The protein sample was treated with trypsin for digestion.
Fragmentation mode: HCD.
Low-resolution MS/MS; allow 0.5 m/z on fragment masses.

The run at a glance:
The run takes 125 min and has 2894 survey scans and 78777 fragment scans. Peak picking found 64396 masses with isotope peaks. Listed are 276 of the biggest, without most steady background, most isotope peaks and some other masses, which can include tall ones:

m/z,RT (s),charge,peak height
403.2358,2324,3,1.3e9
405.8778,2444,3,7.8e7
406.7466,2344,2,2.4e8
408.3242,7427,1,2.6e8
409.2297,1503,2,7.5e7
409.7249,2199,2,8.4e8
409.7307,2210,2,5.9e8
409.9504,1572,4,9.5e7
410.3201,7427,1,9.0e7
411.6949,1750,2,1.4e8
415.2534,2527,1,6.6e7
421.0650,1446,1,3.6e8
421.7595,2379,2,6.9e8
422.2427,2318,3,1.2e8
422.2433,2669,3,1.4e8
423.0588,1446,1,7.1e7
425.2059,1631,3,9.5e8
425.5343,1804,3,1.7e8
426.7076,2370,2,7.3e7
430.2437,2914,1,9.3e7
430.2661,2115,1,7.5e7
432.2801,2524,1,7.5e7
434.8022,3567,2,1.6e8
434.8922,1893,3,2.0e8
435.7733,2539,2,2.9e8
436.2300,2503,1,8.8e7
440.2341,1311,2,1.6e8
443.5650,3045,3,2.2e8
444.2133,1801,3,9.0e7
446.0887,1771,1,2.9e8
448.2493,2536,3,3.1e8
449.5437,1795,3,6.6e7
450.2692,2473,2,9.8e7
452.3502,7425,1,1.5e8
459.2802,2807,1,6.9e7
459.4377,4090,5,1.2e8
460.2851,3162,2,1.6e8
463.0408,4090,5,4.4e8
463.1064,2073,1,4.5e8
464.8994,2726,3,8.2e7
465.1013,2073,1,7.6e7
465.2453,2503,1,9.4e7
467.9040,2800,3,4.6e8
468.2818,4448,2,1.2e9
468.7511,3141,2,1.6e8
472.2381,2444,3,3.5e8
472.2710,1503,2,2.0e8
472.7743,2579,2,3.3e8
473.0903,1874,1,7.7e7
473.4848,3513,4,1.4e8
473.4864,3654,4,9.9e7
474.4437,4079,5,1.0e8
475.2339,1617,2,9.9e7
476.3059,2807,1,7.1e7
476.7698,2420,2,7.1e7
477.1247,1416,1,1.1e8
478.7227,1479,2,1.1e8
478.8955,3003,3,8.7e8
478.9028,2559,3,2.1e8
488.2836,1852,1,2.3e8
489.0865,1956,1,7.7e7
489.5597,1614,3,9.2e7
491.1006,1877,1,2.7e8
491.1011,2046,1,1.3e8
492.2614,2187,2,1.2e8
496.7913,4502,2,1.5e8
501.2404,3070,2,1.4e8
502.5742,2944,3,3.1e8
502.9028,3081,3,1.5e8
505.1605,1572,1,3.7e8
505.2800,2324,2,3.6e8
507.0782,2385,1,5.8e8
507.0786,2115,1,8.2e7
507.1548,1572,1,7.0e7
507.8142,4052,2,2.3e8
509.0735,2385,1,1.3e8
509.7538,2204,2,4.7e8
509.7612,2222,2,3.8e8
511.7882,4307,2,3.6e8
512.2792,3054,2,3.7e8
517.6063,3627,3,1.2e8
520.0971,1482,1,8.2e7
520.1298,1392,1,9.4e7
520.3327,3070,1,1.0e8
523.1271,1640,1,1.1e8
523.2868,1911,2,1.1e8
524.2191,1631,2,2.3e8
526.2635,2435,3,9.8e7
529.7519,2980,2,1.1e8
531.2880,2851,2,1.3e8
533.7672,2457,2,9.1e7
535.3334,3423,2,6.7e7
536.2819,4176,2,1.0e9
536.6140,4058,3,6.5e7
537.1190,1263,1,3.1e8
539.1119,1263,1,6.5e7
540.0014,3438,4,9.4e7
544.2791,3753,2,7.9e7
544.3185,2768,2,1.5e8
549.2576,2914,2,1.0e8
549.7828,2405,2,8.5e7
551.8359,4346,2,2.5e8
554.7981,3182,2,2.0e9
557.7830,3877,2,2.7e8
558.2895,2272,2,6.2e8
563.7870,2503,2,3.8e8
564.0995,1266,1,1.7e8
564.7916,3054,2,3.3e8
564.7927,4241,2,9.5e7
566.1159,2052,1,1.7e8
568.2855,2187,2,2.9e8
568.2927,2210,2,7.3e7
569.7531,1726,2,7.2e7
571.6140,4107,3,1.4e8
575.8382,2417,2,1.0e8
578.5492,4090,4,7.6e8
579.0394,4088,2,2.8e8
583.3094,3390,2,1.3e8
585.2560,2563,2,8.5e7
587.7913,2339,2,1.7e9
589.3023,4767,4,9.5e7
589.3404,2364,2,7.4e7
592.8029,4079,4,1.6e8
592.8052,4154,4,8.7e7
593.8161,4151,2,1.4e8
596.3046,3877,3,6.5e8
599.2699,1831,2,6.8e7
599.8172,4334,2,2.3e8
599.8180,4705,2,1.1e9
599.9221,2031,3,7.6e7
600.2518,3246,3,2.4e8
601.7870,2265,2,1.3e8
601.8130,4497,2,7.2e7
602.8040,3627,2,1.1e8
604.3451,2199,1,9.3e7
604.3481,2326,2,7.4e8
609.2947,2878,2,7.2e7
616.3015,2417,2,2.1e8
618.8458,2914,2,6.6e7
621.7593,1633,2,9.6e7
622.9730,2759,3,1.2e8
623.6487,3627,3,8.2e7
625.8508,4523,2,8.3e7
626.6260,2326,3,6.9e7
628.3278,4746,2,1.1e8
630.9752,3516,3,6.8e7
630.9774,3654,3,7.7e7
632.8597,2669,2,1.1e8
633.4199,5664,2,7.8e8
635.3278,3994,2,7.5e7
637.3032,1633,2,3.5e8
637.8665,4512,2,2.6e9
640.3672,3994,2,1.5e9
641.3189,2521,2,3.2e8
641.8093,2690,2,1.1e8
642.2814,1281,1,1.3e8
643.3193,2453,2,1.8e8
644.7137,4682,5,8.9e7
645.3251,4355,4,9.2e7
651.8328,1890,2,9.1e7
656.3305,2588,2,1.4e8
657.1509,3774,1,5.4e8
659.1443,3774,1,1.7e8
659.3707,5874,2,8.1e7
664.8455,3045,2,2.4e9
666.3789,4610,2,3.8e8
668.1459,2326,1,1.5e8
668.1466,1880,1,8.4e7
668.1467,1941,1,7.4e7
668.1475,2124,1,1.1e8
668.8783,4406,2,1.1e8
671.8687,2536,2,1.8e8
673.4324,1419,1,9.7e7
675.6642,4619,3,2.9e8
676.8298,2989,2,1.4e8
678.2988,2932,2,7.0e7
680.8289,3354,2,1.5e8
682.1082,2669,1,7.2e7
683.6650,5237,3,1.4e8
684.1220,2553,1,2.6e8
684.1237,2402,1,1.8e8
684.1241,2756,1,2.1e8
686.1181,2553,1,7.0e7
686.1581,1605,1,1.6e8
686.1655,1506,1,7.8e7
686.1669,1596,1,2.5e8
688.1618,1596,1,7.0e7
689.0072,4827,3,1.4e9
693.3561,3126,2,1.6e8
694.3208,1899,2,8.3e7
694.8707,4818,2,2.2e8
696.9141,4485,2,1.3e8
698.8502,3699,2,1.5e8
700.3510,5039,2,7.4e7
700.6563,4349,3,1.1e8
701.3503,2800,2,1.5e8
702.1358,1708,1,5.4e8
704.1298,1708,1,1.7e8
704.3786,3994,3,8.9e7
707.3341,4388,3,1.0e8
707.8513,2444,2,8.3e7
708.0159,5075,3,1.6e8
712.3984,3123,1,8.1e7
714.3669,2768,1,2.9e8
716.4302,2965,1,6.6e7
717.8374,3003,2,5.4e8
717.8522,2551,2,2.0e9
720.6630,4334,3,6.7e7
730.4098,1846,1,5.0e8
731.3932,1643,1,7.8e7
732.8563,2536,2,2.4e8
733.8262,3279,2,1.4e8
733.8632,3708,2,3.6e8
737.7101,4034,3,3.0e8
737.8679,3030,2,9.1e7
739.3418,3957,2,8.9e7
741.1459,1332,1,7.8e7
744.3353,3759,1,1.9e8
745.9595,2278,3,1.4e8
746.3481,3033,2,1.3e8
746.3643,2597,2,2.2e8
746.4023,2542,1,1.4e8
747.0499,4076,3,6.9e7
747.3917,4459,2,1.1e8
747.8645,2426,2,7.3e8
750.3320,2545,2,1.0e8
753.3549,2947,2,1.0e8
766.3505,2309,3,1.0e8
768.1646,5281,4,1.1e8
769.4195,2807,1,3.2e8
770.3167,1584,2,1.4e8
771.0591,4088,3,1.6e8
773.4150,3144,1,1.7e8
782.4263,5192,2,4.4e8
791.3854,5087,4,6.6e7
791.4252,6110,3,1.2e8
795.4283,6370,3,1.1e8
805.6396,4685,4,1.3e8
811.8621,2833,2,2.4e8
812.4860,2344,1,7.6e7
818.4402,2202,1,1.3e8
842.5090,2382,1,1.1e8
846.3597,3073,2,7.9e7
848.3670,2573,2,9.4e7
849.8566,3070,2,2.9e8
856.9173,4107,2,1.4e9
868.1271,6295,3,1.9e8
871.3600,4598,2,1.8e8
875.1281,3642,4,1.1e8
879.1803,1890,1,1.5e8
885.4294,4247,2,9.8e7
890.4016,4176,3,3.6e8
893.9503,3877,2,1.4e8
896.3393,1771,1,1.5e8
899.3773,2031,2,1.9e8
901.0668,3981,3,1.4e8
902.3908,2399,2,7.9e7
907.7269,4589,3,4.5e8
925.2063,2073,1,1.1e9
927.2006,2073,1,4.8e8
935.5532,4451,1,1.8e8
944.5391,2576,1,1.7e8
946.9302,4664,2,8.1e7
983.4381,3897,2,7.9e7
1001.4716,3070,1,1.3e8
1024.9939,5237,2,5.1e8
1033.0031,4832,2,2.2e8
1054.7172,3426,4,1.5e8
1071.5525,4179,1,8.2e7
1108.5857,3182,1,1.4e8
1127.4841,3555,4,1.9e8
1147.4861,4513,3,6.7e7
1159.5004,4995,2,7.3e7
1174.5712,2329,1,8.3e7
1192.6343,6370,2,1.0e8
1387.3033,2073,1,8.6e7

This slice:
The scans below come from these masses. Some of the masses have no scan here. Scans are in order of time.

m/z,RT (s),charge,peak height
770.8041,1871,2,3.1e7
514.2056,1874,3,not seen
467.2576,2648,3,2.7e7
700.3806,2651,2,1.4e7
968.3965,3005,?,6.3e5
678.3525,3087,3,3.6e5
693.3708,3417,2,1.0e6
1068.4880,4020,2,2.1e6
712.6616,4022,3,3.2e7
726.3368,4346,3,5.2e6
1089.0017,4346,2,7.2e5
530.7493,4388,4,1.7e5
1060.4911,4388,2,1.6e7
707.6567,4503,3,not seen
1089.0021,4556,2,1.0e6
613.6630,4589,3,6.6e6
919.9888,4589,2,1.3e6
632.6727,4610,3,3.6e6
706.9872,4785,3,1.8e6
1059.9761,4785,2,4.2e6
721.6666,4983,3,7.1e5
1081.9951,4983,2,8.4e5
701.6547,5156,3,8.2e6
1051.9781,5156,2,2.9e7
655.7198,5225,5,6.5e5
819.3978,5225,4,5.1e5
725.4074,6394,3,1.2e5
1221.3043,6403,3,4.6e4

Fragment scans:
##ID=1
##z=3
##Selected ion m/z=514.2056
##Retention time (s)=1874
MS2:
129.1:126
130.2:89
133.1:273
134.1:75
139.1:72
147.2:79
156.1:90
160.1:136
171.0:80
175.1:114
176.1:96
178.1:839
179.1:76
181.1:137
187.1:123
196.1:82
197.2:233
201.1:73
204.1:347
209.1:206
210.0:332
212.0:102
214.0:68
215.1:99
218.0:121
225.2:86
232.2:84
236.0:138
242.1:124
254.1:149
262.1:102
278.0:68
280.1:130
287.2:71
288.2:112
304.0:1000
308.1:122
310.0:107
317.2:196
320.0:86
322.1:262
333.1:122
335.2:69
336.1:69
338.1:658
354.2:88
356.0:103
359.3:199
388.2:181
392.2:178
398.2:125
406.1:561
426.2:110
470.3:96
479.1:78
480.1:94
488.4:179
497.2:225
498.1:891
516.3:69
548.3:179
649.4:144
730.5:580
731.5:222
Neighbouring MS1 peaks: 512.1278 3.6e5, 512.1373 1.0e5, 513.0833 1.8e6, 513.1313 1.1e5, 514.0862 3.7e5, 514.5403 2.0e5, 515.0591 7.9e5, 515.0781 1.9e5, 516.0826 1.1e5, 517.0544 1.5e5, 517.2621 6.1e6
First choice: EPGC(+57.02)GC(+57.02)C(+57.02)ATC(+57.02)ALGK 90%
What each peak is: 204.1 [y2] | 497.2 [b9²⁺] | 209.1 [b2-H2O] | 317.2 [y3] | 388.2 [y4] | 548.3 [y5] | 649.4 [y6] | 129.1 [y1-H2O] | 187.1 [y2-NH3] | 426.2 [b4-H2O] | 147.2 [y1]

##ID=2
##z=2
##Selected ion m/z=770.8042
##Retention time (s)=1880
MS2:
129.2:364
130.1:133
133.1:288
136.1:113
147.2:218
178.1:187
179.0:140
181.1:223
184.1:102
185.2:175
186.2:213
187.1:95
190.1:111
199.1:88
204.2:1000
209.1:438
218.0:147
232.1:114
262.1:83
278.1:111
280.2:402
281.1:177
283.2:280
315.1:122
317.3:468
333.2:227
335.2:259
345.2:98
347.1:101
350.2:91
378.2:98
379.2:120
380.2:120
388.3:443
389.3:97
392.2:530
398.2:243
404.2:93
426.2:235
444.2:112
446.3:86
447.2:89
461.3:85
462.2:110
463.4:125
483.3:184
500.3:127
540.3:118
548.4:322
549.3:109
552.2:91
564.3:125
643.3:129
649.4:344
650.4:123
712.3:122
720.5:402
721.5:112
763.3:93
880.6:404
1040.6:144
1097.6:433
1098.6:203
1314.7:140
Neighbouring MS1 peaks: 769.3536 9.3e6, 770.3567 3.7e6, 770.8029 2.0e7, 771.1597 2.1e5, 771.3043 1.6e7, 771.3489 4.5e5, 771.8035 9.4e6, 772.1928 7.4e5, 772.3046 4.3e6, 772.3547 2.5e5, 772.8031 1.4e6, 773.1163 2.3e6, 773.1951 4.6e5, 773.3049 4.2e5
Same neutral mass as scan 1, at another charge and at about the same time. The peaks in common include scan 1's y1, y2, y3, y4, y5 and y6.
First choice: EPGC(+57.02)GC(+57.02)C(+57.02)ATC(+57.02)ALGK 99%
What each peak is: 204.2 [y2] | 317.3 [y3] | 388.3 [y4] | 209.1 [b2-H2O] | 1097.6 [y10] | 880.6 [y8] | 720.5 [y7] | 129.2 [y1-H2O] | 649.4 [y6] | 548.4 [y5] | 426.2 [b4-H2O] | 147.2 [y1] | 186.2 [y2-H2O] | 1098.6 [y10 13C] | 483.3 [b5-H2O] | 1040.6 [y9] | 1314.7 [y12] | 643.3 [b6-H2O] | 650.4 [y6 13C] | 444.2 [b4] | 721.5 [y7 13C] | 389.3 [y4 13C] | 199.1 [a2]

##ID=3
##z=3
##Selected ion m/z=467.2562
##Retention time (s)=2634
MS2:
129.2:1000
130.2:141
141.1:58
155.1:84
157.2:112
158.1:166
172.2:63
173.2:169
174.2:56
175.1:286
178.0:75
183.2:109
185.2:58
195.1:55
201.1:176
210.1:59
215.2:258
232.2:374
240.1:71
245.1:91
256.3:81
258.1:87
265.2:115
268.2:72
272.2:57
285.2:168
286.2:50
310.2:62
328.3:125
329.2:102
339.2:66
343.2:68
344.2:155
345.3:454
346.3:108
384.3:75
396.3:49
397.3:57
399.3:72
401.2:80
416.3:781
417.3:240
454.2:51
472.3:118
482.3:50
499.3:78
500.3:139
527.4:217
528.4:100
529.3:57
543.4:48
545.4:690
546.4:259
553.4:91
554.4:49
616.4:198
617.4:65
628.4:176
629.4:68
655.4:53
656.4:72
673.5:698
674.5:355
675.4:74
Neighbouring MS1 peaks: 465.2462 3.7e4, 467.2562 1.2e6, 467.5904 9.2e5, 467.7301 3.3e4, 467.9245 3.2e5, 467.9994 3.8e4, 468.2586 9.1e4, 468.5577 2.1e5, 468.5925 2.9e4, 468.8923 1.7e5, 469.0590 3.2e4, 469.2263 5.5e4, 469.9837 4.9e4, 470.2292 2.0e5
First choice: (+57.02)-VKVDEVGAEALGR 85%
What each peak is: 129.2 [a1] | 416.3 [y4] | 673.5 [y7] | 545.4 [y5] | 345.3 [y3] | 232.2 [y2] | 674.5 [y7 13C] | 175.1 [y1] | 546.4 [y5 13C] | 215.2 [y2-NH3] | 417.3 [y4 13C] | 527.4 [y5-H2O] | 616.4 [y6] | 628.4 [b5] | 173.2 [y3²⁺] | 285.2 [b2] | 158.1 [y1-NH3] | 328.3 [y3-NH3 or y7-H2O²⁺] | 157.2 [b1] | 499.3 [b4] | 384.3 [b3] | 629.4 [b5 13C] | 617.4 [y6 13C] | 655.4 [y7-H2O] | 482.3 [b4-NH3]

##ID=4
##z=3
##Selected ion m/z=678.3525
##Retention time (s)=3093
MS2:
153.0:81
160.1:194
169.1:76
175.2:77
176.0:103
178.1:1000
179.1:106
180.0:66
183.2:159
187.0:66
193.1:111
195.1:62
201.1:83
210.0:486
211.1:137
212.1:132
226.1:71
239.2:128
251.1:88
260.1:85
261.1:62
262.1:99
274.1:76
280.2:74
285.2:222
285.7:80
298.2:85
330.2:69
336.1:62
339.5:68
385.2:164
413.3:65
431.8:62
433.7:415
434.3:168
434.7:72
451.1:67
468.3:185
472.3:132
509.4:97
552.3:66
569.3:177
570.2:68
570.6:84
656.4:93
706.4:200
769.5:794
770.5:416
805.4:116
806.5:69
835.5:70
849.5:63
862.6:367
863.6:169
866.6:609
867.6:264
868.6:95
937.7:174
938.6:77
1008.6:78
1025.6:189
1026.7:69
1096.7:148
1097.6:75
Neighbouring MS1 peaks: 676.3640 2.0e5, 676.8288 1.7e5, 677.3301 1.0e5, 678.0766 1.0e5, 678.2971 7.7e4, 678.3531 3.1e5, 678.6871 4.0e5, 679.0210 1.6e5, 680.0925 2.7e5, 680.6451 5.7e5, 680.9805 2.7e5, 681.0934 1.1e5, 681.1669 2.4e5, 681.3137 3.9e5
First choice: RGSTGPRGPPGFPGTPGQPGR 40%; or C(+57.02)HSKGTVITIEGPRFSSR isolated at M+1 20%
More than one peptide fits the precursor and some of the fragments.
What each peak is under the best match: 769.5 [y8 or b8] | 866.6 [y9 or b9] | 433.7 [b9²⁺ or y9²⁺] | 569.3 [b18³⁺] | 175.2 [y1]

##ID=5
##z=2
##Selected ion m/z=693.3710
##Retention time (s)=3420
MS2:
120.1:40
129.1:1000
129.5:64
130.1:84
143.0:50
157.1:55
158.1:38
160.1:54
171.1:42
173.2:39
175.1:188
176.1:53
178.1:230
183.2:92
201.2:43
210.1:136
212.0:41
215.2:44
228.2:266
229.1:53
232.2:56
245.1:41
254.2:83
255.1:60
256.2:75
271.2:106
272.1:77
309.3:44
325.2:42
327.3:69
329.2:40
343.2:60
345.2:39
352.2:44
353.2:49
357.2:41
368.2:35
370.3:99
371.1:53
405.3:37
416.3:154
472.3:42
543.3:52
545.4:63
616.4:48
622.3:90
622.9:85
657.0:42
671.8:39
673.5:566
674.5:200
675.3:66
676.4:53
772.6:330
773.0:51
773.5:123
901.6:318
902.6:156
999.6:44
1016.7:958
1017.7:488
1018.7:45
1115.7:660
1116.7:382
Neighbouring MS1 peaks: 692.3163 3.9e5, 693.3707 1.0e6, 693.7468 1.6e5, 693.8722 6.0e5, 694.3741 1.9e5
Against scan 3, this peptide measures about 14.02 Da lighter. The peaks in common include scan 3's y1, y2, y3, y4, y5, y6 and y7. Moved by the same mass: that scan's b1 to 143.0, b2 to 271.2, b3 to 370.3.
First choice: (+43.01)-VKVDEVGAEALGR 85%
What each peak is: 1016.7 [y10] | 1115.7 [y11] | 673.5 [y7] | 1017.7 [y10 13C] | 1116.7 [y11 13C] | 772.6 [y8] | 901.6 [y9] | 674.5 [y7 13C] | 175.1 [y1] | 902.6 [y9 13C] | 416.3 [y4] | 271.2 [b2] | 370.3 [b3] | 622.3 [y12²⁺] | 254.2 [b2-NH3] | 327.3 [y3-H2O] | 545.4 [y5] | 232.2 [y2] | 157.1 [y1-H2O] | 143.0 [b1] | 353.2 [b3-NH3] | 616.4 [y6] | 215.2 [y2-NH3] | 352.2 [b3-H2O] | 999.6 [y10-NH3] | 345.2 [y3]

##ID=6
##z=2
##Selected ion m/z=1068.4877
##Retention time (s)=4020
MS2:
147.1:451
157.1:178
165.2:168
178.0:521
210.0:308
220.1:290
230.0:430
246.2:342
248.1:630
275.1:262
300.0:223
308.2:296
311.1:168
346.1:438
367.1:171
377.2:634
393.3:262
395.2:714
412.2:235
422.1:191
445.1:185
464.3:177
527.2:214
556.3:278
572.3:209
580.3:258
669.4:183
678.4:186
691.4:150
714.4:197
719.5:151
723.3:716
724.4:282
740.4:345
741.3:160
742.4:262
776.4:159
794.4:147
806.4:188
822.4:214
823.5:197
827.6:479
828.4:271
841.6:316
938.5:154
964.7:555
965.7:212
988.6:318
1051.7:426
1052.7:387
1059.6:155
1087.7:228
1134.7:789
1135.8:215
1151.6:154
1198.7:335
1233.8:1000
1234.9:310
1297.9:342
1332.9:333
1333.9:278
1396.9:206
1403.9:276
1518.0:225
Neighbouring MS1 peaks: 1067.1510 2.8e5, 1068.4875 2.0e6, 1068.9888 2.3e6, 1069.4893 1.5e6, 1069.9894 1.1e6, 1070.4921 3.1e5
First choice: C(+57.02)SFC(+57.02)NAVVM(+15.99)SHGTLYFVK 99%
What each peak is: 723.3 [b6-NH3] | 395.2 [b3] | 377.2 [b3-H2O] | 248.1 [b2] | 964.7 [y8] | 827.6 [y7] | 147.1 [y1] | 230.0 [b2-H2O] | 1051.7 [y9] | 740.4 [b6] | 1297.9 [y11] | 246.2 [y2] | 1198.7 [y10] | 988.6 [y17²⁺] | 220.1 [a2] | 724.4 [b6-NH3 13C] | 556.3 [y4] | 828.4 [y7 13C] | 393.3 [y3] | 822.4 [b7-NH3] | 527.2 [a4] | 965.7 [y8 13C] | 1396.9 [y12] | 669.4 [y5 or b5] | 367.1 [a3] | 741.3 [b6 13C] | 1059.6 [precursor-H2O²⁺] | 938.5 [b8]

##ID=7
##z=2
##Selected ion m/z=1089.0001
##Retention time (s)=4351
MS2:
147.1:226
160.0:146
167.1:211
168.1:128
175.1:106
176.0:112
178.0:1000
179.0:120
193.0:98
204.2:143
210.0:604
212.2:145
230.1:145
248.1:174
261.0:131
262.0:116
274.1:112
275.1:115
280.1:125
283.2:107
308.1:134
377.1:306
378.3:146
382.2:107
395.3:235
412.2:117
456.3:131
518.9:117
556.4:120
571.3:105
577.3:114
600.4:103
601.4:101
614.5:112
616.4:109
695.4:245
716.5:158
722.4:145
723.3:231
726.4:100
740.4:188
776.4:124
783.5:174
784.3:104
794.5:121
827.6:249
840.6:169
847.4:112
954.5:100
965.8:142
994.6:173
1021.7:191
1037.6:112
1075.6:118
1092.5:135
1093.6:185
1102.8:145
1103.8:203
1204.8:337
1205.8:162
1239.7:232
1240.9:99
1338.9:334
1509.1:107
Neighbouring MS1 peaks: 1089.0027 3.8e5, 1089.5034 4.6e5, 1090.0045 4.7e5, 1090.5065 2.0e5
Compared with scan 6, this peptide measures about 41.02 Da heavier. Shared peaks include scan 6's b2, b3, b6, y1, y4 and y7. Moved by the same mass: scan 6's y10 to 1239.7, y11 to 1338.9.
First choice: C(+57.02)SFC(+57.02)NAVVMSH(+57.02)GTLYFVK 65%
What each peak is: 1338.9 [y11] | 377.1 [b3-H2O] | 827.6 [y7] | 395.3 [b3] | 1239.7 [y10] | 723.3 [b6-NH3] | 147.1 [y1] | 1021.7 [y8] | 740.4 [b6] | 248.1 [b2] | 722.4 [b6-H2O] | 230.1 [b2-H2O] | 965.8 [y16²⁺] | 556.4 [y4] | 1509.1 [y13]

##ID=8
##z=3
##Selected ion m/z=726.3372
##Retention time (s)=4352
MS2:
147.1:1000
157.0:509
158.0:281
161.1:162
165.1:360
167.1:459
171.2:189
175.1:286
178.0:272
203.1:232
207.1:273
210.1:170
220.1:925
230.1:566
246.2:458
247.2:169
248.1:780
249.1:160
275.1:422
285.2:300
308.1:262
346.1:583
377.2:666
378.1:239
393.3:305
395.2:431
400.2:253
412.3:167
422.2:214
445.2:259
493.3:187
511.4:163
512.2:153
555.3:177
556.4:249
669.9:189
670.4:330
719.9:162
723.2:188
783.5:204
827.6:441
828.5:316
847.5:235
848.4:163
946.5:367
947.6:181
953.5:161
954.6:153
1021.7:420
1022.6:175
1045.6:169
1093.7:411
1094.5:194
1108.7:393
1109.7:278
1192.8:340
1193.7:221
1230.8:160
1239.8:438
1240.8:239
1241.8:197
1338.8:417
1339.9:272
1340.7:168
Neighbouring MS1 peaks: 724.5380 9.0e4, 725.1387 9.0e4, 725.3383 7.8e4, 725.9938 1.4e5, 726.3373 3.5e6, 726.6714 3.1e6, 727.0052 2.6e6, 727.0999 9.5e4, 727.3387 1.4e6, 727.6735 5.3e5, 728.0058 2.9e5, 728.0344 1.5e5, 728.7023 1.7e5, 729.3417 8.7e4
Relative to scan 6, the neutral mass is about 41.03 Da heavier. The peaks in common include that scan's b2, b3, y1, y2, y3, y4 and y7. Moved by the same mass: that scan's y10 to 1239.8, y11 to 1338.8.
First choice: C(+57.02)SFC(+57.02)NAVVMSH(+57.02)GTLYFVK 75%
What each peak is: 147.1 [y1] | 220.1 [a2] | 248.1 [b2] | 377.2 [b3-H2O] | 246.2 [y2] | 827.6 [y7] | 1239.8 [y10] | 395.2 [b3] | 1021.7 [y8] | 1338.8 [y11] | 1108.7 [y9] | 393.3 [y3] | 1109.7 [y9 13C] | 1339.9 [y11 13C] | 556.4 [y4] | 1240.8 [y10 13C] | 378.1 [b3-H2O 13C] | 669.9 [y11²⁺] | 723.2 [b6-NH3] | 555.3 [b4] | 1022.6 [y8 13C] | 511.4 [y8²⁺]

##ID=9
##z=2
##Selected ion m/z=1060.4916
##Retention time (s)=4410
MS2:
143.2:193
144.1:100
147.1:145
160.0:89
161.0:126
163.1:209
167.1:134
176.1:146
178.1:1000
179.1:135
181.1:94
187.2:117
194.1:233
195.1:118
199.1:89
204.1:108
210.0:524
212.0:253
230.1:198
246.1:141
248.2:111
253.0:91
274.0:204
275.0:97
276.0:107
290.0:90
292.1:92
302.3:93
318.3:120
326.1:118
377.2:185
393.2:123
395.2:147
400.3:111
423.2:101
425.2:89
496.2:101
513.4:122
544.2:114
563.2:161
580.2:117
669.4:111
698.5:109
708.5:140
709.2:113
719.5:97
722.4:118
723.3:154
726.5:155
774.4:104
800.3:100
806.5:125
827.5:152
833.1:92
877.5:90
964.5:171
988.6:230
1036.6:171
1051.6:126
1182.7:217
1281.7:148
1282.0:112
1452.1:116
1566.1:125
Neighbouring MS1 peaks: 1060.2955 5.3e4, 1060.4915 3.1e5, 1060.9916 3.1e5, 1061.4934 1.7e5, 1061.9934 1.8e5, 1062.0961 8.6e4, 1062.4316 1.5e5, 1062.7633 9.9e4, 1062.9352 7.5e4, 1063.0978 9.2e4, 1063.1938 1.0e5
Against scan 6, the neutral mass is about 15.99 Da lighter. Recurring here: that scan's b2, b3, y1, y2, y3, y7 and y8. Shifted by that mass: that scan's y10 to 1182.7, y11 to 1281.7.
First choice: C(+57.02)SFC(+57.02)NAVVMSHGTLYFVK 99%
What each peak is: 1182.7 [y10] | 230.1 [b2-H2O] | 377.2 [b3-H2O] | 964.5 [y8] | 726.5 [y13²⁺ or b13²⁺] | 723.3 [b6-NH3] | 827.5 [y7] | 1281.7 [y11] | 395.2 [b3] | 147.1 [y1] | 246.1 [y2] | 393.2 [y3] | 722.4 [b6-H2O] | 248.2 [b2] | 669.4 [y5]

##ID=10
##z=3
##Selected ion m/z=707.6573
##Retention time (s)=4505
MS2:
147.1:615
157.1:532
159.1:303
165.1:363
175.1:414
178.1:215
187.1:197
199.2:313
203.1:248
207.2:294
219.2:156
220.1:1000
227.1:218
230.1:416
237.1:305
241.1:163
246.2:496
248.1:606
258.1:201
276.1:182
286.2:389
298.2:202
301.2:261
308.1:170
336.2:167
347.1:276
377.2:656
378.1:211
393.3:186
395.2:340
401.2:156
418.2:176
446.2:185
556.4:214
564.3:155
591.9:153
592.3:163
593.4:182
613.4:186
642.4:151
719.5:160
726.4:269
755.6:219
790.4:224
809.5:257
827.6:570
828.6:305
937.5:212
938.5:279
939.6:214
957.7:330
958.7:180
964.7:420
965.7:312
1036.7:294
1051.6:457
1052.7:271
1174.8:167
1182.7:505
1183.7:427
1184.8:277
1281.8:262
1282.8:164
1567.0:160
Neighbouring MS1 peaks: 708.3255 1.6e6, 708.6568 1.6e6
Relative to scan 9, the neutral mass is about 0.98 Da heavier. The peaks in common include that scan's b3, y1, y2, y3, y7, y8, y10 and y11.
First choice: C(+57.02)SFC(+57.02)N(+0.98)AVVMSHGTLYFVK 95%
What each peak is: 220.1 [a2] | 377.2 [b3-H2O] | 147.1 [y1] | 248.1 [b2] | 827.6 [y7] | 1182.7 [y10] | 246.2 [y2] | 1051.6 [y9] | 1183.7 [y10 13C] | 964.7 [y8] | 230.1 [b2-H2O] | 395.2 [b3] | 965.7 [y8 13C] | 828.6 [y7 13C] | 938.5 [b16²⁺] | 1052.7 [y9 13C] | 726.4 [y13²⁺] | 1281.8 [y11] | 809.5 [y7-H2O] | 556.4 [y4] | 937.5 [y16²⁺] | 378.1 [b3-H2O 13C] | 393.3 [y3] | 1282.8 [y11 13C] | 1567.0 [y14] | 591.9 [y10²⁺]

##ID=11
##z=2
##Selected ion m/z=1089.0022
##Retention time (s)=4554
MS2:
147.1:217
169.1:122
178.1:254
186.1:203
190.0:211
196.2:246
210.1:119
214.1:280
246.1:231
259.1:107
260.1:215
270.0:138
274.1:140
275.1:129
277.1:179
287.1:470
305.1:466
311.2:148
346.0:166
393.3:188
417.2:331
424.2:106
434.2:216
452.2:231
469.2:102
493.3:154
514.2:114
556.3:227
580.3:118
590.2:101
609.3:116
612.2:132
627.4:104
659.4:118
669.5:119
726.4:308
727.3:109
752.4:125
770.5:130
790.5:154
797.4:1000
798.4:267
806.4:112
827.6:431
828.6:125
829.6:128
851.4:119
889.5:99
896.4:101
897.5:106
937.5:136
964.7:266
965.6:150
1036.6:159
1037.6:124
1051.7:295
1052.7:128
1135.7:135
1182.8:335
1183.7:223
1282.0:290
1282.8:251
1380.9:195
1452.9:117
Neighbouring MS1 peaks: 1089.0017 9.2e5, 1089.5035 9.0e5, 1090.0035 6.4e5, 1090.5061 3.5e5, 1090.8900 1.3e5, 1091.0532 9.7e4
Against scan 9, the neutral mass is about 57.02 Da heavier. Shared peaks include that scan's y1, y2, y3, y5, y7, y8, y10 and y11. Moved by the same mass: scan 9's b2 to 305.1, b3 to 452.2.
First choice: (+57.02)-C(+57.02)SFC(+57.02)NAVVMSHGTLYFVK 75%
What each peak is: 797.4 [b6] | 287.1 [b2-H2O] | 305.1 [b2] | 827.6 [y7] | 1182.8 [y10] | 726.4 [b5] | 1051.7 [y9] | 1282.0 [y11] | 798.4 [b6 13C] | 964.7 [y8] | 1282.8 [y11 13C] | 452.2 [b3] | 246.1 [y2] | 556.3 [y4] | 1183.7 [y10 13C] | 147.1 [y1] | 434.2 [b3-H2O] | 190.0 [a1] | 1380.9 [y12] | 393.3 [y3] | 277.1 [a2] | 965.6 [y8 13C] | 612.2 [b4] | 770.5 [y6] | 1052.7 [y9 13C] | 828.6 [y7 13C] | 669.5 [y5] | 727.3 [b5 13C] | 424.2 [a3] | 896.4 [b7]

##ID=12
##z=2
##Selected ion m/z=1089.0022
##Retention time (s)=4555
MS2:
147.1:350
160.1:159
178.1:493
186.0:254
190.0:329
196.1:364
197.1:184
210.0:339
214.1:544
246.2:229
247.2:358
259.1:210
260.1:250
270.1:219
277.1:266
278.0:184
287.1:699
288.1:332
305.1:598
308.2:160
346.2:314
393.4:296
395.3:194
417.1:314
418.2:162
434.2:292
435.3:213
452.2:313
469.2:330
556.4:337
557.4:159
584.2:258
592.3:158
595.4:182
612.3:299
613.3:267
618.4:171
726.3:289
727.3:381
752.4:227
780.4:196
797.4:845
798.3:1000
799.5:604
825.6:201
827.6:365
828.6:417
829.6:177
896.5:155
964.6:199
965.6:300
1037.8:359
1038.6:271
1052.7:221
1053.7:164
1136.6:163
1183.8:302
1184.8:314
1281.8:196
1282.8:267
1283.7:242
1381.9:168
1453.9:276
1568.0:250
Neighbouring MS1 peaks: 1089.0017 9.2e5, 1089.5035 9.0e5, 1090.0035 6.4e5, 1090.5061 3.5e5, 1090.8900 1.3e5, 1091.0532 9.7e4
Compared with scan 9, this peptide measures about 57.02 Da heavier. Recurring here: scan 9's y1, y2, y3, y7, y8 and y11. Shifted by that mass: scan 9's b2 to 305.1, b3 to 452.2.
First choice: (+57.02)-C(+57.02)SFC(+57.02)NAVVMSHGTLYFVK 75%
What each peak is: 797.4 [b6] | 287.1 [b2-H2O] | 305.1 [b2] | 827.6 [y7] | 147.1 [y1] | 556.4 [y4] | 190.0 [a1] | 452.2 [b3] | 612.3 [b4] | 393.4 [y3] | 434.2 [b3-H2O] | 726.3 [b5] | 277.1 [a2] | 584.2 [a4] | 246.2 [y2] | 964.6 [y8] | 1281.8 [y11] | 780.4 [b6-NH3] | 557.4 [y4 13C] | 896.5 [b7]

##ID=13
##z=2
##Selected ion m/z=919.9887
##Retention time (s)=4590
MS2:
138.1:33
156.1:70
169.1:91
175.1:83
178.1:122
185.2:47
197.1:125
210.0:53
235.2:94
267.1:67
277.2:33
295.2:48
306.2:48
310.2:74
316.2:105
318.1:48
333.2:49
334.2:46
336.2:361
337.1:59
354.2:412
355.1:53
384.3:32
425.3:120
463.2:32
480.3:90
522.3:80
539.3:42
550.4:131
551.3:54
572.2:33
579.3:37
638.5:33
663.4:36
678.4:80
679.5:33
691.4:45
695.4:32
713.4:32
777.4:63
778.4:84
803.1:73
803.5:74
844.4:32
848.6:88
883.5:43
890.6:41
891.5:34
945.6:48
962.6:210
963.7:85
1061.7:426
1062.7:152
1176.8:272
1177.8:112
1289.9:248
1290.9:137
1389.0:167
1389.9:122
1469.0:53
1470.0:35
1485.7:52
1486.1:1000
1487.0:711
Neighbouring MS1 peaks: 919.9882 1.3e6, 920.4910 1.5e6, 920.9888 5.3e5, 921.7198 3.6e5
First choice: SEHPVIDVNGIVVFGTR 99%
What each peak is: 1486.1 [y14] | 1487.0 [y14 13C] | 1061.7 [y10] | 354.2 [b3] | 336.2 [b3-H2O] | 1176.8 [y11] | 1289.9 [y12] | 962.6 [y9] | 1389.0 [y13] | 1062.7 [y10 13C] | 1290.9 [y12 13C] | 550.4 [b5] | 1389.9 [y13 13C] | 1177.8 [y11 13C] | 316.2 [y3-NH3] | 480.3 [y4] | 848.6 [y8] | 963.7 [y9 13C] | 778.4 [b7] | 175.1 [y1] | 522.3 [a5 or y10-H2O²⁺] | 678.4 [y6] | 803.1 [y15-H2O²⁺] | 551.3 [b5 13C] | 1469.0 [y14-NH3] | 355.1 [b3 13C] | 333.2 [y3] | 945.6 [y9-NH3] | 579.3 [y5] | 663.4 [b6] | 1470.0 [y14-NH3 13C] | 679.5 [y6 13C]

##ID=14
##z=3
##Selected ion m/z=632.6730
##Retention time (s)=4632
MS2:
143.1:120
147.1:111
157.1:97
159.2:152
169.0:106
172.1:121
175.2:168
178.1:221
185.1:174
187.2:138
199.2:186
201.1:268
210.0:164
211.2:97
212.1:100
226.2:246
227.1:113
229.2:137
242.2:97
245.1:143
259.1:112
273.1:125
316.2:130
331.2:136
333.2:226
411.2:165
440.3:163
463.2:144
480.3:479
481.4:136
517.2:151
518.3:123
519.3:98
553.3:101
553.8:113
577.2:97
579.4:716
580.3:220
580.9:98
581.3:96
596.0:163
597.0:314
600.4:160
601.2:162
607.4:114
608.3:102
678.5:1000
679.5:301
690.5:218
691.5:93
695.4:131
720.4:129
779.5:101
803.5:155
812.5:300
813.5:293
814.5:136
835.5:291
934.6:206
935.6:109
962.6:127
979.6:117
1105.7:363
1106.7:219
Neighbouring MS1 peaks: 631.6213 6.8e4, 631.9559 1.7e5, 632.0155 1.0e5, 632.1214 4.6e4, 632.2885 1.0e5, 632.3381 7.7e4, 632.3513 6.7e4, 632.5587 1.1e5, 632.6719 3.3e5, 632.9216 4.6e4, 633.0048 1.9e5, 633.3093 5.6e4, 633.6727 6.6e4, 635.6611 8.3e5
First choice: SEH(+57.02)PVIDVNGIVVFGTR 45%; or (+57.02)-SEHPVIDVNGIVVFGTR 15%; or SE(+57.02)HPVIDVNGIVVFGTR 10%
Localization is not certain.
What each peak is under the best match: 678.5 [y6] | 579.4 [y5] | 480.3 [y4] | 1105.7 [b10] | 679.5 [y6 13C] | 835.5 [b7] | 333.2 [y3] | 580.3 [y5 13C] | 1106.7 [b10 13C] | 934.6 [b8] | 175.2 [y1] | 411.2 [b3] | 481.4 [y4 13C] | 720.4 [b6] | 962.6 [y9] | 607.4 [b5] | 935.6 [b8 13C] | 553.3 [b10²⁺]

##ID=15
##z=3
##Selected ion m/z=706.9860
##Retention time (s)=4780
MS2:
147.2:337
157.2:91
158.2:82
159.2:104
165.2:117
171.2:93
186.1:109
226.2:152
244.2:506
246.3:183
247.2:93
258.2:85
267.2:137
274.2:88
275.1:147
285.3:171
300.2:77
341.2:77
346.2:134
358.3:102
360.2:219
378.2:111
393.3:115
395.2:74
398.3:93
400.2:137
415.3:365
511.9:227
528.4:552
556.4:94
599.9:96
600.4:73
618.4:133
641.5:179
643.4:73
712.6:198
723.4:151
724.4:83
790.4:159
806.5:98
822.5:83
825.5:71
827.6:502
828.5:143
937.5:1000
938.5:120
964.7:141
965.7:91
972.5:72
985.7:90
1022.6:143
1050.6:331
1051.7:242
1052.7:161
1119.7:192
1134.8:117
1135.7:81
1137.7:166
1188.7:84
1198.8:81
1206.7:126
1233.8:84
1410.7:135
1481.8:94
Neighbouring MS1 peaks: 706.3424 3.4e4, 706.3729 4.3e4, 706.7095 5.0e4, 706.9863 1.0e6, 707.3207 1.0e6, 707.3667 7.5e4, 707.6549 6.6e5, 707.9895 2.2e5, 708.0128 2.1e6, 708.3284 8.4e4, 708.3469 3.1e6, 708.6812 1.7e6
Against scan 6, this peptide measures about 17.02 Da lighter. Shared peaks include that scan's y1, y2, y3, y4, y7, y8 and y10. Shifted by that mass: that scan's b3 to 378.2, b6 to 723.4.
First choice: C(+39.99)SFC(+57.02)NAVVM(+15.99)SHGTLYFVK 70%
What each peak is: 937.5 [b16²⁺] | 528.4 [y14³⁺] | 827.6 [y7] | 147.2 [y1] | 1050.6 [b9-H2O] | 360.2 [b3-H2O] | 246.3 [y2] | 723.4 [b6] | 828.5 [y7 13C] | 964.7 [y8] | 393.3 [y3] | 378.2 [b3] | 599.9 [y10²⁺] | 556.4 [y4] | 965.7 [y8 13C] | 724.4 [b6 13C] | 822.5 [b7] | 1198.8 [y10]

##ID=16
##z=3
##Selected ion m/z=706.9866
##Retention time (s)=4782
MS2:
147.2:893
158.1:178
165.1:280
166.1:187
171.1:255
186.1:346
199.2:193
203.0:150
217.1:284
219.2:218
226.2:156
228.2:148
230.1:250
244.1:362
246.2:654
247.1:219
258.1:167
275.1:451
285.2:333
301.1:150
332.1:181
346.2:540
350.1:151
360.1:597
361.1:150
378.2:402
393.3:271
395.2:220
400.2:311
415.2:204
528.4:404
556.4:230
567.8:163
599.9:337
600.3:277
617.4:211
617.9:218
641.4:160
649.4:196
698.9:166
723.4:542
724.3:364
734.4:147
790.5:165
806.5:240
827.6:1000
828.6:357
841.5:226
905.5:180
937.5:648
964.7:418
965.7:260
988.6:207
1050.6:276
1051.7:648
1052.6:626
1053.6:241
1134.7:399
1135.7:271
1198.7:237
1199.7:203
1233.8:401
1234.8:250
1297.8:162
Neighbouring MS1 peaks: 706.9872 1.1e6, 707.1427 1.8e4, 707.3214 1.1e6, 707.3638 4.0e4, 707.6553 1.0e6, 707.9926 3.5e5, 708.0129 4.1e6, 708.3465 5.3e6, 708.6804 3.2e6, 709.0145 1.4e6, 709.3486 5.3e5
Relative to scan 6, this peptide measures about 17.02 Da lighter. Shared peaks include that scan's y3, y4, y7, y8, y9, y10, y11 and y17²⁺. Moved by the same mass: that scan's b3 to 378.2, b6 to 723.4.
First choice: C(+39.99)SFC(+57.02)NAVVM(+15.99)SHGTLYFVK 85%
What each peak is: 827.6 [y7] | 147.2 [y1] | 246.2 [y2] | 937.5 [b16²⁺] | 1051.7 [y9] | 360.1 [b3-H2O] | 723.4 [b6] | 964.7 [y8] | 528.4 [y14³⁺] | 378.2 [b3] | 828.6 [y7 13C] | 599.9 [y10²⁺] | 393.3 [y3] | 965.7 [y8 13C] | 1198.7 [y10] | 556.4 [y4] | 988.6 [y17²⁺] | 1199.7 [y10 13C] | 649.4 [y11²⁺] | 698.9 [y12²⁺] | 1297.8 [y11] | 350.1 [a3] | 203.0 [a2] | 361.1 [b3-H2O 13C] | 228.2 [y2-H2O] | 734.4 [y13²⁺]

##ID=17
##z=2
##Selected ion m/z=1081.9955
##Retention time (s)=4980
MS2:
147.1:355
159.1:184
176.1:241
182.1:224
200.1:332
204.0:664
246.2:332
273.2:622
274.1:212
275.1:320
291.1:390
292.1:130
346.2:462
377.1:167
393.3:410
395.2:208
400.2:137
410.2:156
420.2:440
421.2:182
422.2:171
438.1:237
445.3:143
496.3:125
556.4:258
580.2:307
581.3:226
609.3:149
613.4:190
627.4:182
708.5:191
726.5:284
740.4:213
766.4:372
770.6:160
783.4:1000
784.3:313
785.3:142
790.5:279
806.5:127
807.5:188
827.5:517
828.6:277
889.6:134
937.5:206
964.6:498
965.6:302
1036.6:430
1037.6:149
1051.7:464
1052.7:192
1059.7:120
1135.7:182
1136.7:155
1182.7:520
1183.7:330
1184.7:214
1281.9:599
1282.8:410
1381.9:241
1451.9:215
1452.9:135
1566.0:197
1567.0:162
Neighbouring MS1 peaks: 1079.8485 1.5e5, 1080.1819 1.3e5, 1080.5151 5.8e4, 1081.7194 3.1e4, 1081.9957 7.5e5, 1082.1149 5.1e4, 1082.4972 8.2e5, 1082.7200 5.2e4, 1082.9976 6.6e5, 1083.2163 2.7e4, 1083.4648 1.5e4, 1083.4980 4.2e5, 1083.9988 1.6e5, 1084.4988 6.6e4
Relative to scan 9, the neutral mass is about 43.01 Da heavier. The peaks in common include scan 9's y1, y2, y3, y7, y8, y10 and y11. Shifted by that mass: scan 9's b2 to 291.1, b3 to 438.1.
First choice: (+43.01)-C(+57.02)SFC(+57.02)NAVVMSHGTLYFVK 90%
What each peak is: 783.4 [b6] | 204.0 [b1] | 273.2 [b2-H2O] | 1281.9 [y11] | 1182.7 [y10] | 827.5 [y7] | 964.6 [y8] | 1051.7 [y9] | 420.2 [b3-H2O] | 1282.8 [y11 13C] | 393.3 [y3] | 291.1 [b2] | 766.4 [b6-NH3] | 147.1 [y1] | 246.2 [y2] | 1183.7 [y10 13C] | 784.3 [b6 13C] | 580.2 [b4-H2O] | 965.6 [y8 13C] | 726.5 [y13²⁺] | 828.6 [y7 13C] | 556.4 [y4] | 176.1 [a1] | 438.1 [b3] | 1451.9 [y13] | 1566.0 [y14] | 1052.7 [y9 13C] | 1567.0 [y14 13C] | 770.6 [y6] | 410.2 [a3] | 1452.9 [y13 13C]

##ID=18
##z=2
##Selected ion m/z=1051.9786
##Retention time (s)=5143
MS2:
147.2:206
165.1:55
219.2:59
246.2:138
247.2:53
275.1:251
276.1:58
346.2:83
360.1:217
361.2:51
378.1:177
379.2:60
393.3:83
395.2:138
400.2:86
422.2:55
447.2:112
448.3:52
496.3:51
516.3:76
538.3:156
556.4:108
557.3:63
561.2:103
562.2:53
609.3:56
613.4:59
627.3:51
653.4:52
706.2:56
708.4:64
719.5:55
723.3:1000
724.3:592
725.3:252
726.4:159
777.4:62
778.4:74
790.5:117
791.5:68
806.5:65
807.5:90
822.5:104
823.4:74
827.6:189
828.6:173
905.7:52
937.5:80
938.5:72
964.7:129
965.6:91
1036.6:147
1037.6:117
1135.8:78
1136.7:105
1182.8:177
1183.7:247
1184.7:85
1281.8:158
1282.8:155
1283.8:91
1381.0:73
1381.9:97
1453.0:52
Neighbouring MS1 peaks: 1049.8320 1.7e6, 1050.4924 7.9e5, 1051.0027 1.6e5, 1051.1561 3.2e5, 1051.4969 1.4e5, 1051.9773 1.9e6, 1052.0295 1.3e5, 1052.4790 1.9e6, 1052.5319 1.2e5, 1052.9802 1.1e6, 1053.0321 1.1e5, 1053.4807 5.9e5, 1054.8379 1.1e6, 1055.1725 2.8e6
First choice: C(+57.02)SFC(+57.02)N(-17.03)AVVMSHGTLYFVK 40%
What each peak is: 723.3 [b6] | 724.3 [b6 13C] | 147.2 [y1] | 827.6 [y7] | 1182.8 [y10] | 1281.8 [y11] | 538.3 [b4-NH3 or y4-H2O] | 1282.8 [y11 13C] | 246.2 [y2] | 395.2 [b3] | 964.7 [y8] | 556.4 [y4] | 822.5 [b7] | 965.6 [y8 13C] | 393.3 [y3] | 1381.0 [y12] | 706.2 [b6-NH3]

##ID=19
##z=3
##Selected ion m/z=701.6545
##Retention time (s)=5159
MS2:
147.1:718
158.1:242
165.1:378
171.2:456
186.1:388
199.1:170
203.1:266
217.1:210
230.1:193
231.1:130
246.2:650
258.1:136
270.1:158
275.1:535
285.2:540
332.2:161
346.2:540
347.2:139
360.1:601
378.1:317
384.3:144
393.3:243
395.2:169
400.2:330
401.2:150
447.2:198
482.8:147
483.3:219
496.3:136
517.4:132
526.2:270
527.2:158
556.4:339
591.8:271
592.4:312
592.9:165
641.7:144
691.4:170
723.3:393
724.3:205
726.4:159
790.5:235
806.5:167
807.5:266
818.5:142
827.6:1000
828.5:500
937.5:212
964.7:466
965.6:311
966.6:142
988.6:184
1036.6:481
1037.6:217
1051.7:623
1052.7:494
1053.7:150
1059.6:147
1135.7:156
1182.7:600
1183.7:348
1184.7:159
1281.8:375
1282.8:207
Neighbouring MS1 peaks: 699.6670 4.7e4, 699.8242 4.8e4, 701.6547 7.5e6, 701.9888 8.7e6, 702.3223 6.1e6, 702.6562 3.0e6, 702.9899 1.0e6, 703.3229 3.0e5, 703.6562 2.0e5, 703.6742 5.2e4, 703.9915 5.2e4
Against scan 16, the neutral mass is about 16.00 Da lighter. The peaks in common include scan 16's b6, y1, y2, y3, y4, y7, y8 and y9. Moved by the same mass, divided by the ion's charge: that scan's y10 to 1182.7, y10²⁺ to 591.8, y11 to 1281.8, y11²⁺ to 641.7, y13²⁺ to 726.4.
First choice: C(+39.99)SFC(+57.02)NAVVMSHGTLYFVK 75%
What each peak is: 827.6 [y7] | 147.1 [y1] | 246.2 [y2] | 1051.7 [y9] | 1182.7 [y10] | 828.5 [y7 13C] | 1052.7 [y9 13C] | 964.7 [y8] | 723.3 [b6] | 1281.8 [y11] | 1183.7 [y10 13C] | 556.4 [y4] | 378.1 [b3] | 965.6 [y8 13C] | 591.8 [y10²⁺] | 526.2 [y9²⁺] | 203.1 [a2] | 393.3 [y3] | 1282.8 [y11 13C] | 724.3 [b6 13C] | 395.2 [y10³⁺] | 726.4 [y13²⁺] | 482.8 [y8²⁺] | 641.7 [y11²⁺]

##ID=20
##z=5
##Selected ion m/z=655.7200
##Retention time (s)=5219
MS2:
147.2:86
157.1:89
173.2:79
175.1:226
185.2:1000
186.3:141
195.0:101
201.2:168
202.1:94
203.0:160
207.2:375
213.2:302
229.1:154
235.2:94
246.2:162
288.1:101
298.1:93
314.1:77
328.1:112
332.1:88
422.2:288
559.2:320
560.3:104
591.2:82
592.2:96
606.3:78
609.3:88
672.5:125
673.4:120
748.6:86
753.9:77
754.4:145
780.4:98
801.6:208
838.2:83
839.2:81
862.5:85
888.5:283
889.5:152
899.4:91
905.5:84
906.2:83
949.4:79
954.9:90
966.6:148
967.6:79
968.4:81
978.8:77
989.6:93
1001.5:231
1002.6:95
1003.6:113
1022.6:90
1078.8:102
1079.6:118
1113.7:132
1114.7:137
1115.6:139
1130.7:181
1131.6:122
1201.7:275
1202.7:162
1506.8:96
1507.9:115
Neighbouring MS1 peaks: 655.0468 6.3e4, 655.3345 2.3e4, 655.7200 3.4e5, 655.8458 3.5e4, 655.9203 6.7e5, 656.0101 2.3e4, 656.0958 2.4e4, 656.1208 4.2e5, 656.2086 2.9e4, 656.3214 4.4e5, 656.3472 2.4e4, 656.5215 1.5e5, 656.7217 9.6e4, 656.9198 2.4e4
First choice: VLDSFSNGVQHLDDLKGTFAELSELHC(+57.02)DK 99%
What each peak is: 185.2 [a2] | 559.2 [y4] | 213.2 [b2] | 422.2 [y3] | 888.5 [y7] | 1201.7 [y10] | 1001.5 [y8] | 801.6 [y6] | 1130.7 [y9] | 1202.7 [y10 13C] | 889.5 [y7 13C] | 1114.7 [y19²⁺] | 1113.7 [y9-NH3] | 672.5 [y5] | 1131.6 [y9 13C] | 328.1 [b3] | 560.3 [y4 13C] | 1506.8 [y13] | 1002.6 [y8 13C] | 989.6 [y17²⁺] | 147.2 [y1] | 753.9 [y13²⁺]

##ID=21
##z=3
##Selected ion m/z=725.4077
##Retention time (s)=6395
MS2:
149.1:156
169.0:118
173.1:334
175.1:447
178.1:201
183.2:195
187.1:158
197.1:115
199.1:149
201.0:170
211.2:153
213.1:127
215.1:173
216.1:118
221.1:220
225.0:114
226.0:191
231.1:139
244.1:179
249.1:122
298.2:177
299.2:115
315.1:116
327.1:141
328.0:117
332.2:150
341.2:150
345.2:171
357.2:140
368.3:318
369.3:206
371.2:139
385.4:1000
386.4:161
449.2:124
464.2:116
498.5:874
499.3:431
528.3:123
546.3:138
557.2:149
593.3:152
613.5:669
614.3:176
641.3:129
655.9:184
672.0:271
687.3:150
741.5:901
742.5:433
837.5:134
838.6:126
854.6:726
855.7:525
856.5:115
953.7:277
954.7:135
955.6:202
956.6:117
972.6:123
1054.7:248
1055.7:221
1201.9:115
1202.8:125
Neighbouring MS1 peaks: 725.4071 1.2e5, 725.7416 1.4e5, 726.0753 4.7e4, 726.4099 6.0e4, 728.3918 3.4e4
First choice: VTNETLTLTFTVLQDIPIR 99%
What each peak is: 385.4 [y3] | 741.5 [y6] | 498.5 [y4] | 854.6 [y7] | 613.5 [y5] | 175.1 [y1] | 742.5 [y6 13C] | 173.1 [a2] | 368.3 [y3-NH3] | 953.7 [y8] | 1054.7 [y9] | 955.6 [b9-H2O] | 183.2 [b2-H2O] | 614.3 [y5 13C] | 386.4 [y3 13C] | 954.7 [y8 13C] | 528.3 [b5-NH3 or y9²⁺] | 956.6 [b9-H2O 13C] | 1201.9 [y10]

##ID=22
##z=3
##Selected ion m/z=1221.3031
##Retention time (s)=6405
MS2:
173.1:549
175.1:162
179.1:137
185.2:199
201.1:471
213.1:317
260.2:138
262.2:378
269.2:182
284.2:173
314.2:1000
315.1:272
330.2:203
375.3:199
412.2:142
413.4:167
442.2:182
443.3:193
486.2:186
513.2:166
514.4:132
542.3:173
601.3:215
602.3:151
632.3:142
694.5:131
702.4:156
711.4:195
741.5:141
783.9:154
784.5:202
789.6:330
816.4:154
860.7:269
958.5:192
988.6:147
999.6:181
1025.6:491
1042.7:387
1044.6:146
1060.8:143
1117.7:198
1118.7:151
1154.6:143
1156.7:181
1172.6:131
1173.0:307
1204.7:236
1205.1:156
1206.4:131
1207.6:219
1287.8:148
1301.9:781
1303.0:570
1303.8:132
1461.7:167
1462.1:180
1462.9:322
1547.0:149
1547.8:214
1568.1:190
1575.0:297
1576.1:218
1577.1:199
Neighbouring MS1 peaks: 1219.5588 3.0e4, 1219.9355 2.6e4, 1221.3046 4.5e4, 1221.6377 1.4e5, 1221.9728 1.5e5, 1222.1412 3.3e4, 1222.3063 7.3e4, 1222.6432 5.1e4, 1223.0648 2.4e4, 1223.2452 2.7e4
First choice: SLLVEPEGLEKEEIFNFLLC(+57.02)PSGAEASESLLLK 99%
What each peak is: 314.2 [b3] | 1301.9 [y13 or b23²⁺] | 173.1 [a2] | 201.1 [b2] | 1042.7 [y10-H2O] | 789.6 [y7] | 1575.0 [y15] | 860.7 [y8] | 1204.7 [y12] | 1576.1 [y15 13C] | 1117.7 [y11] | 542.3 [b5] | 413.4 [b4] | 1461.7 [y14] | 702.4 [y6] | 783.9 [b14²⁺] | 1118.7 [y11 13C] | 1044.6 [b18²⁺] | 1060.8 [y10] | 260.2 [y2]

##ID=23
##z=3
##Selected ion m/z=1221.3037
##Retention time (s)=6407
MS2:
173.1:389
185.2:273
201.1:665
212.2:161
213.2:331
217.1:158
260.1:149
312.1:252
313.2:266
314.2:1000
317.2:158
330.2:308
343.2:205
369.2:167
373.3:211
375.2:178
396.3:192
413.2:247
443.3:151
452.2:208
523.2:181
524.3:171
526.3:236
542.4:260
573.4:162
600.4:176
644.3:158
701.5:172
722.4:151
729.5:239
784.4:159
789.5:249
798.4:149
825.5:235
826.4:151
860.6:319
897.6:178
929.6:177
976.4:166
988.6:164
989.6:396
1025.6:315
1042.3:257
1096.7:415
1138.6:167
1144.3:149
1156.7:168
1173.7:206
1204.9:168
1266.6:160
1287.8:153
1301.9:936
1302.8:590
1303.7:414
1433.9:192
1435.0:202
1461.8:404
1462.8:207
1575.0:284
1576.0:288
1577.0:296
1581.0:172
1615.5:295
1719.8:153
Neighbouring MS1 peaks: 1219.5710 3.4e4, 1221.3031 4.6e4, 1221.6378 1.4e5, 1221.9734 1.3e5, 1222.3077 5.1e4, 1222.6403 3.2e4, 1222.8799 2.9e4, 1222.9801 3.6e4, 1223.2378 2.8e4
Same precursor as scan 22 and at about the same time. Shared peaks include scan 22's b2, b3, b5, y2, y7, y8, y14 and y15.
First choice: SLLVEPEGLEKEEIFNFLLC(+57.02)PSGAEASESLLLK 99%
What each peak is: 314.2 [b3] | 1301.9 [b23²⁺] | 201.1 [b2] | 1461.8 [y14] | 989.6 [y9] | 173.1 [a2] | 860.6 [y8] | 1576.0 [y15 13C] | 1575.0 [y15] | 542.4 [b5] | 789.5 [y7] | 413.2 [b4 or b8²⁺] | 825.5 [b8] | 373.3 [y3] | 1462.8 [y14 13C] | 573.4 [y5] | 826.4 [b8 13C] | 260.1 [y2]

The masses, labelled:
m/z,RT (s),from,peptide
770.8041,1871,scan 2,EPGC(+57.02)GC(+57.02)C(+57.02)ATC(+57.02)ALGK
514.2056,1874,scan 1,EPGC(+57.02)GC(+57.02)C(+57.02)ATC(+57.02)ALGK
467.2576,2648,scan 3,(+57.02)-VKVDEVGAEALGR
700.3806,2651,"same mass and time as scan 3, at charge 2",(+57.02)-VKVDEVGAEALGR
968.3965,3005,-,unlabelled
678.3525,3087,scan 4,RGSTGPRGPPGFPGTPGQPGR (only a guess)
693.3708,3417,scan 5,(+43.01)-VKVDEVGAEALGR
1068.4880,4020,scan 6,C(+57.02)SFC(+57.02)NAVVM(+15.99)SHGTLYFVK
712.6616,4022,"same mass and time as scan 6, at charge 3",C(+57.02)SFC(+57.02)NAVVM(+15.99)SHGTLYFVK
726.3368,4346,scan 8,C(+57.02)SFC(+57.02)NAVVMSH(+57.02)GTLYFVK (uncertain)
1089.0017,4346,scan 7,C(+57.02)SFC(+57.02)NAVVMSH(+57.02)GTLYFVK (uncertain)
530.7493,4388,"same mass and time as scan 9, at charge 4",C(+57.02)SFC(+57.02)NAVVMSHGTLYFVK
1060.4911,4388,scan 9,C(+57.02)SFC(+57.02)NAVVMSHGTLYFVK
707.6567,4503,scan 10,C(+57.02)SFC(+57.02)N(+0.98)AVVMSHGTLYFVK
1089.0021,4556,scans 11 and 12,(+57.02)-C(+57.02)SFC(+57.02)NAVVMSHGTLYFVK (uncertain)
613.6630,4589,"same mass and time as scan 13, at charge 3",SEHPVIDVNGIVVFGTR
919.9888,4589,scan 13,SEHPVIDVNGIVVFGTR
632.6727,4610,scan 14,SEH(+57.02)PVIDVNGIVVFGTR (only a guess)
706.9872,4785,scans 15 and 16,C(+39.99)SFC(+57.02)NAVVM(+15.99)SHGTLYFVK
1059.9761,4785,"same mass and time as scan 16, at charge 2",C(+39.99)SFC(+57.02)NAVVM(+15.99)SHGTLYFVK
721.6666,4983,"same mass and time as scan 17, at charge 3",(+43.01)-C(+57.02)SFC(+57.02)NAVVMSHGTLYFVK
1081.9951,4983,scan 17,(+43.01)-C(+57.02)SFC(+57.02)NAVVMSHGTLYFVK
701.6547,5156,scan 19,C(+39.99)SFC(+57.02)NAVVMSHGTLYFVK (uncertain)
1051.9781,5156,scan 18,C(+57.02)SFC(+57.02)N(-17.03)AVVMSHGTLYFVK (only a guess)
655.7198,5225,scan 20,VLDSFSNGVQHLDDLKGTFAELSELHC(+57.02)DK
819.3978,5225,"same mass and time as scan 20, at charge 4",VLDSFSNGVQHLDDLKGTFAELSELHC(+57.02)DK
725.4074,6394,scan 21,VTNETLTLTFTVLQDIPIR
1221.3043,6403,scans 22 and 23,SLLVEPEGLEKEEIFNFLLC(+57.02)PSGAEASESLLLK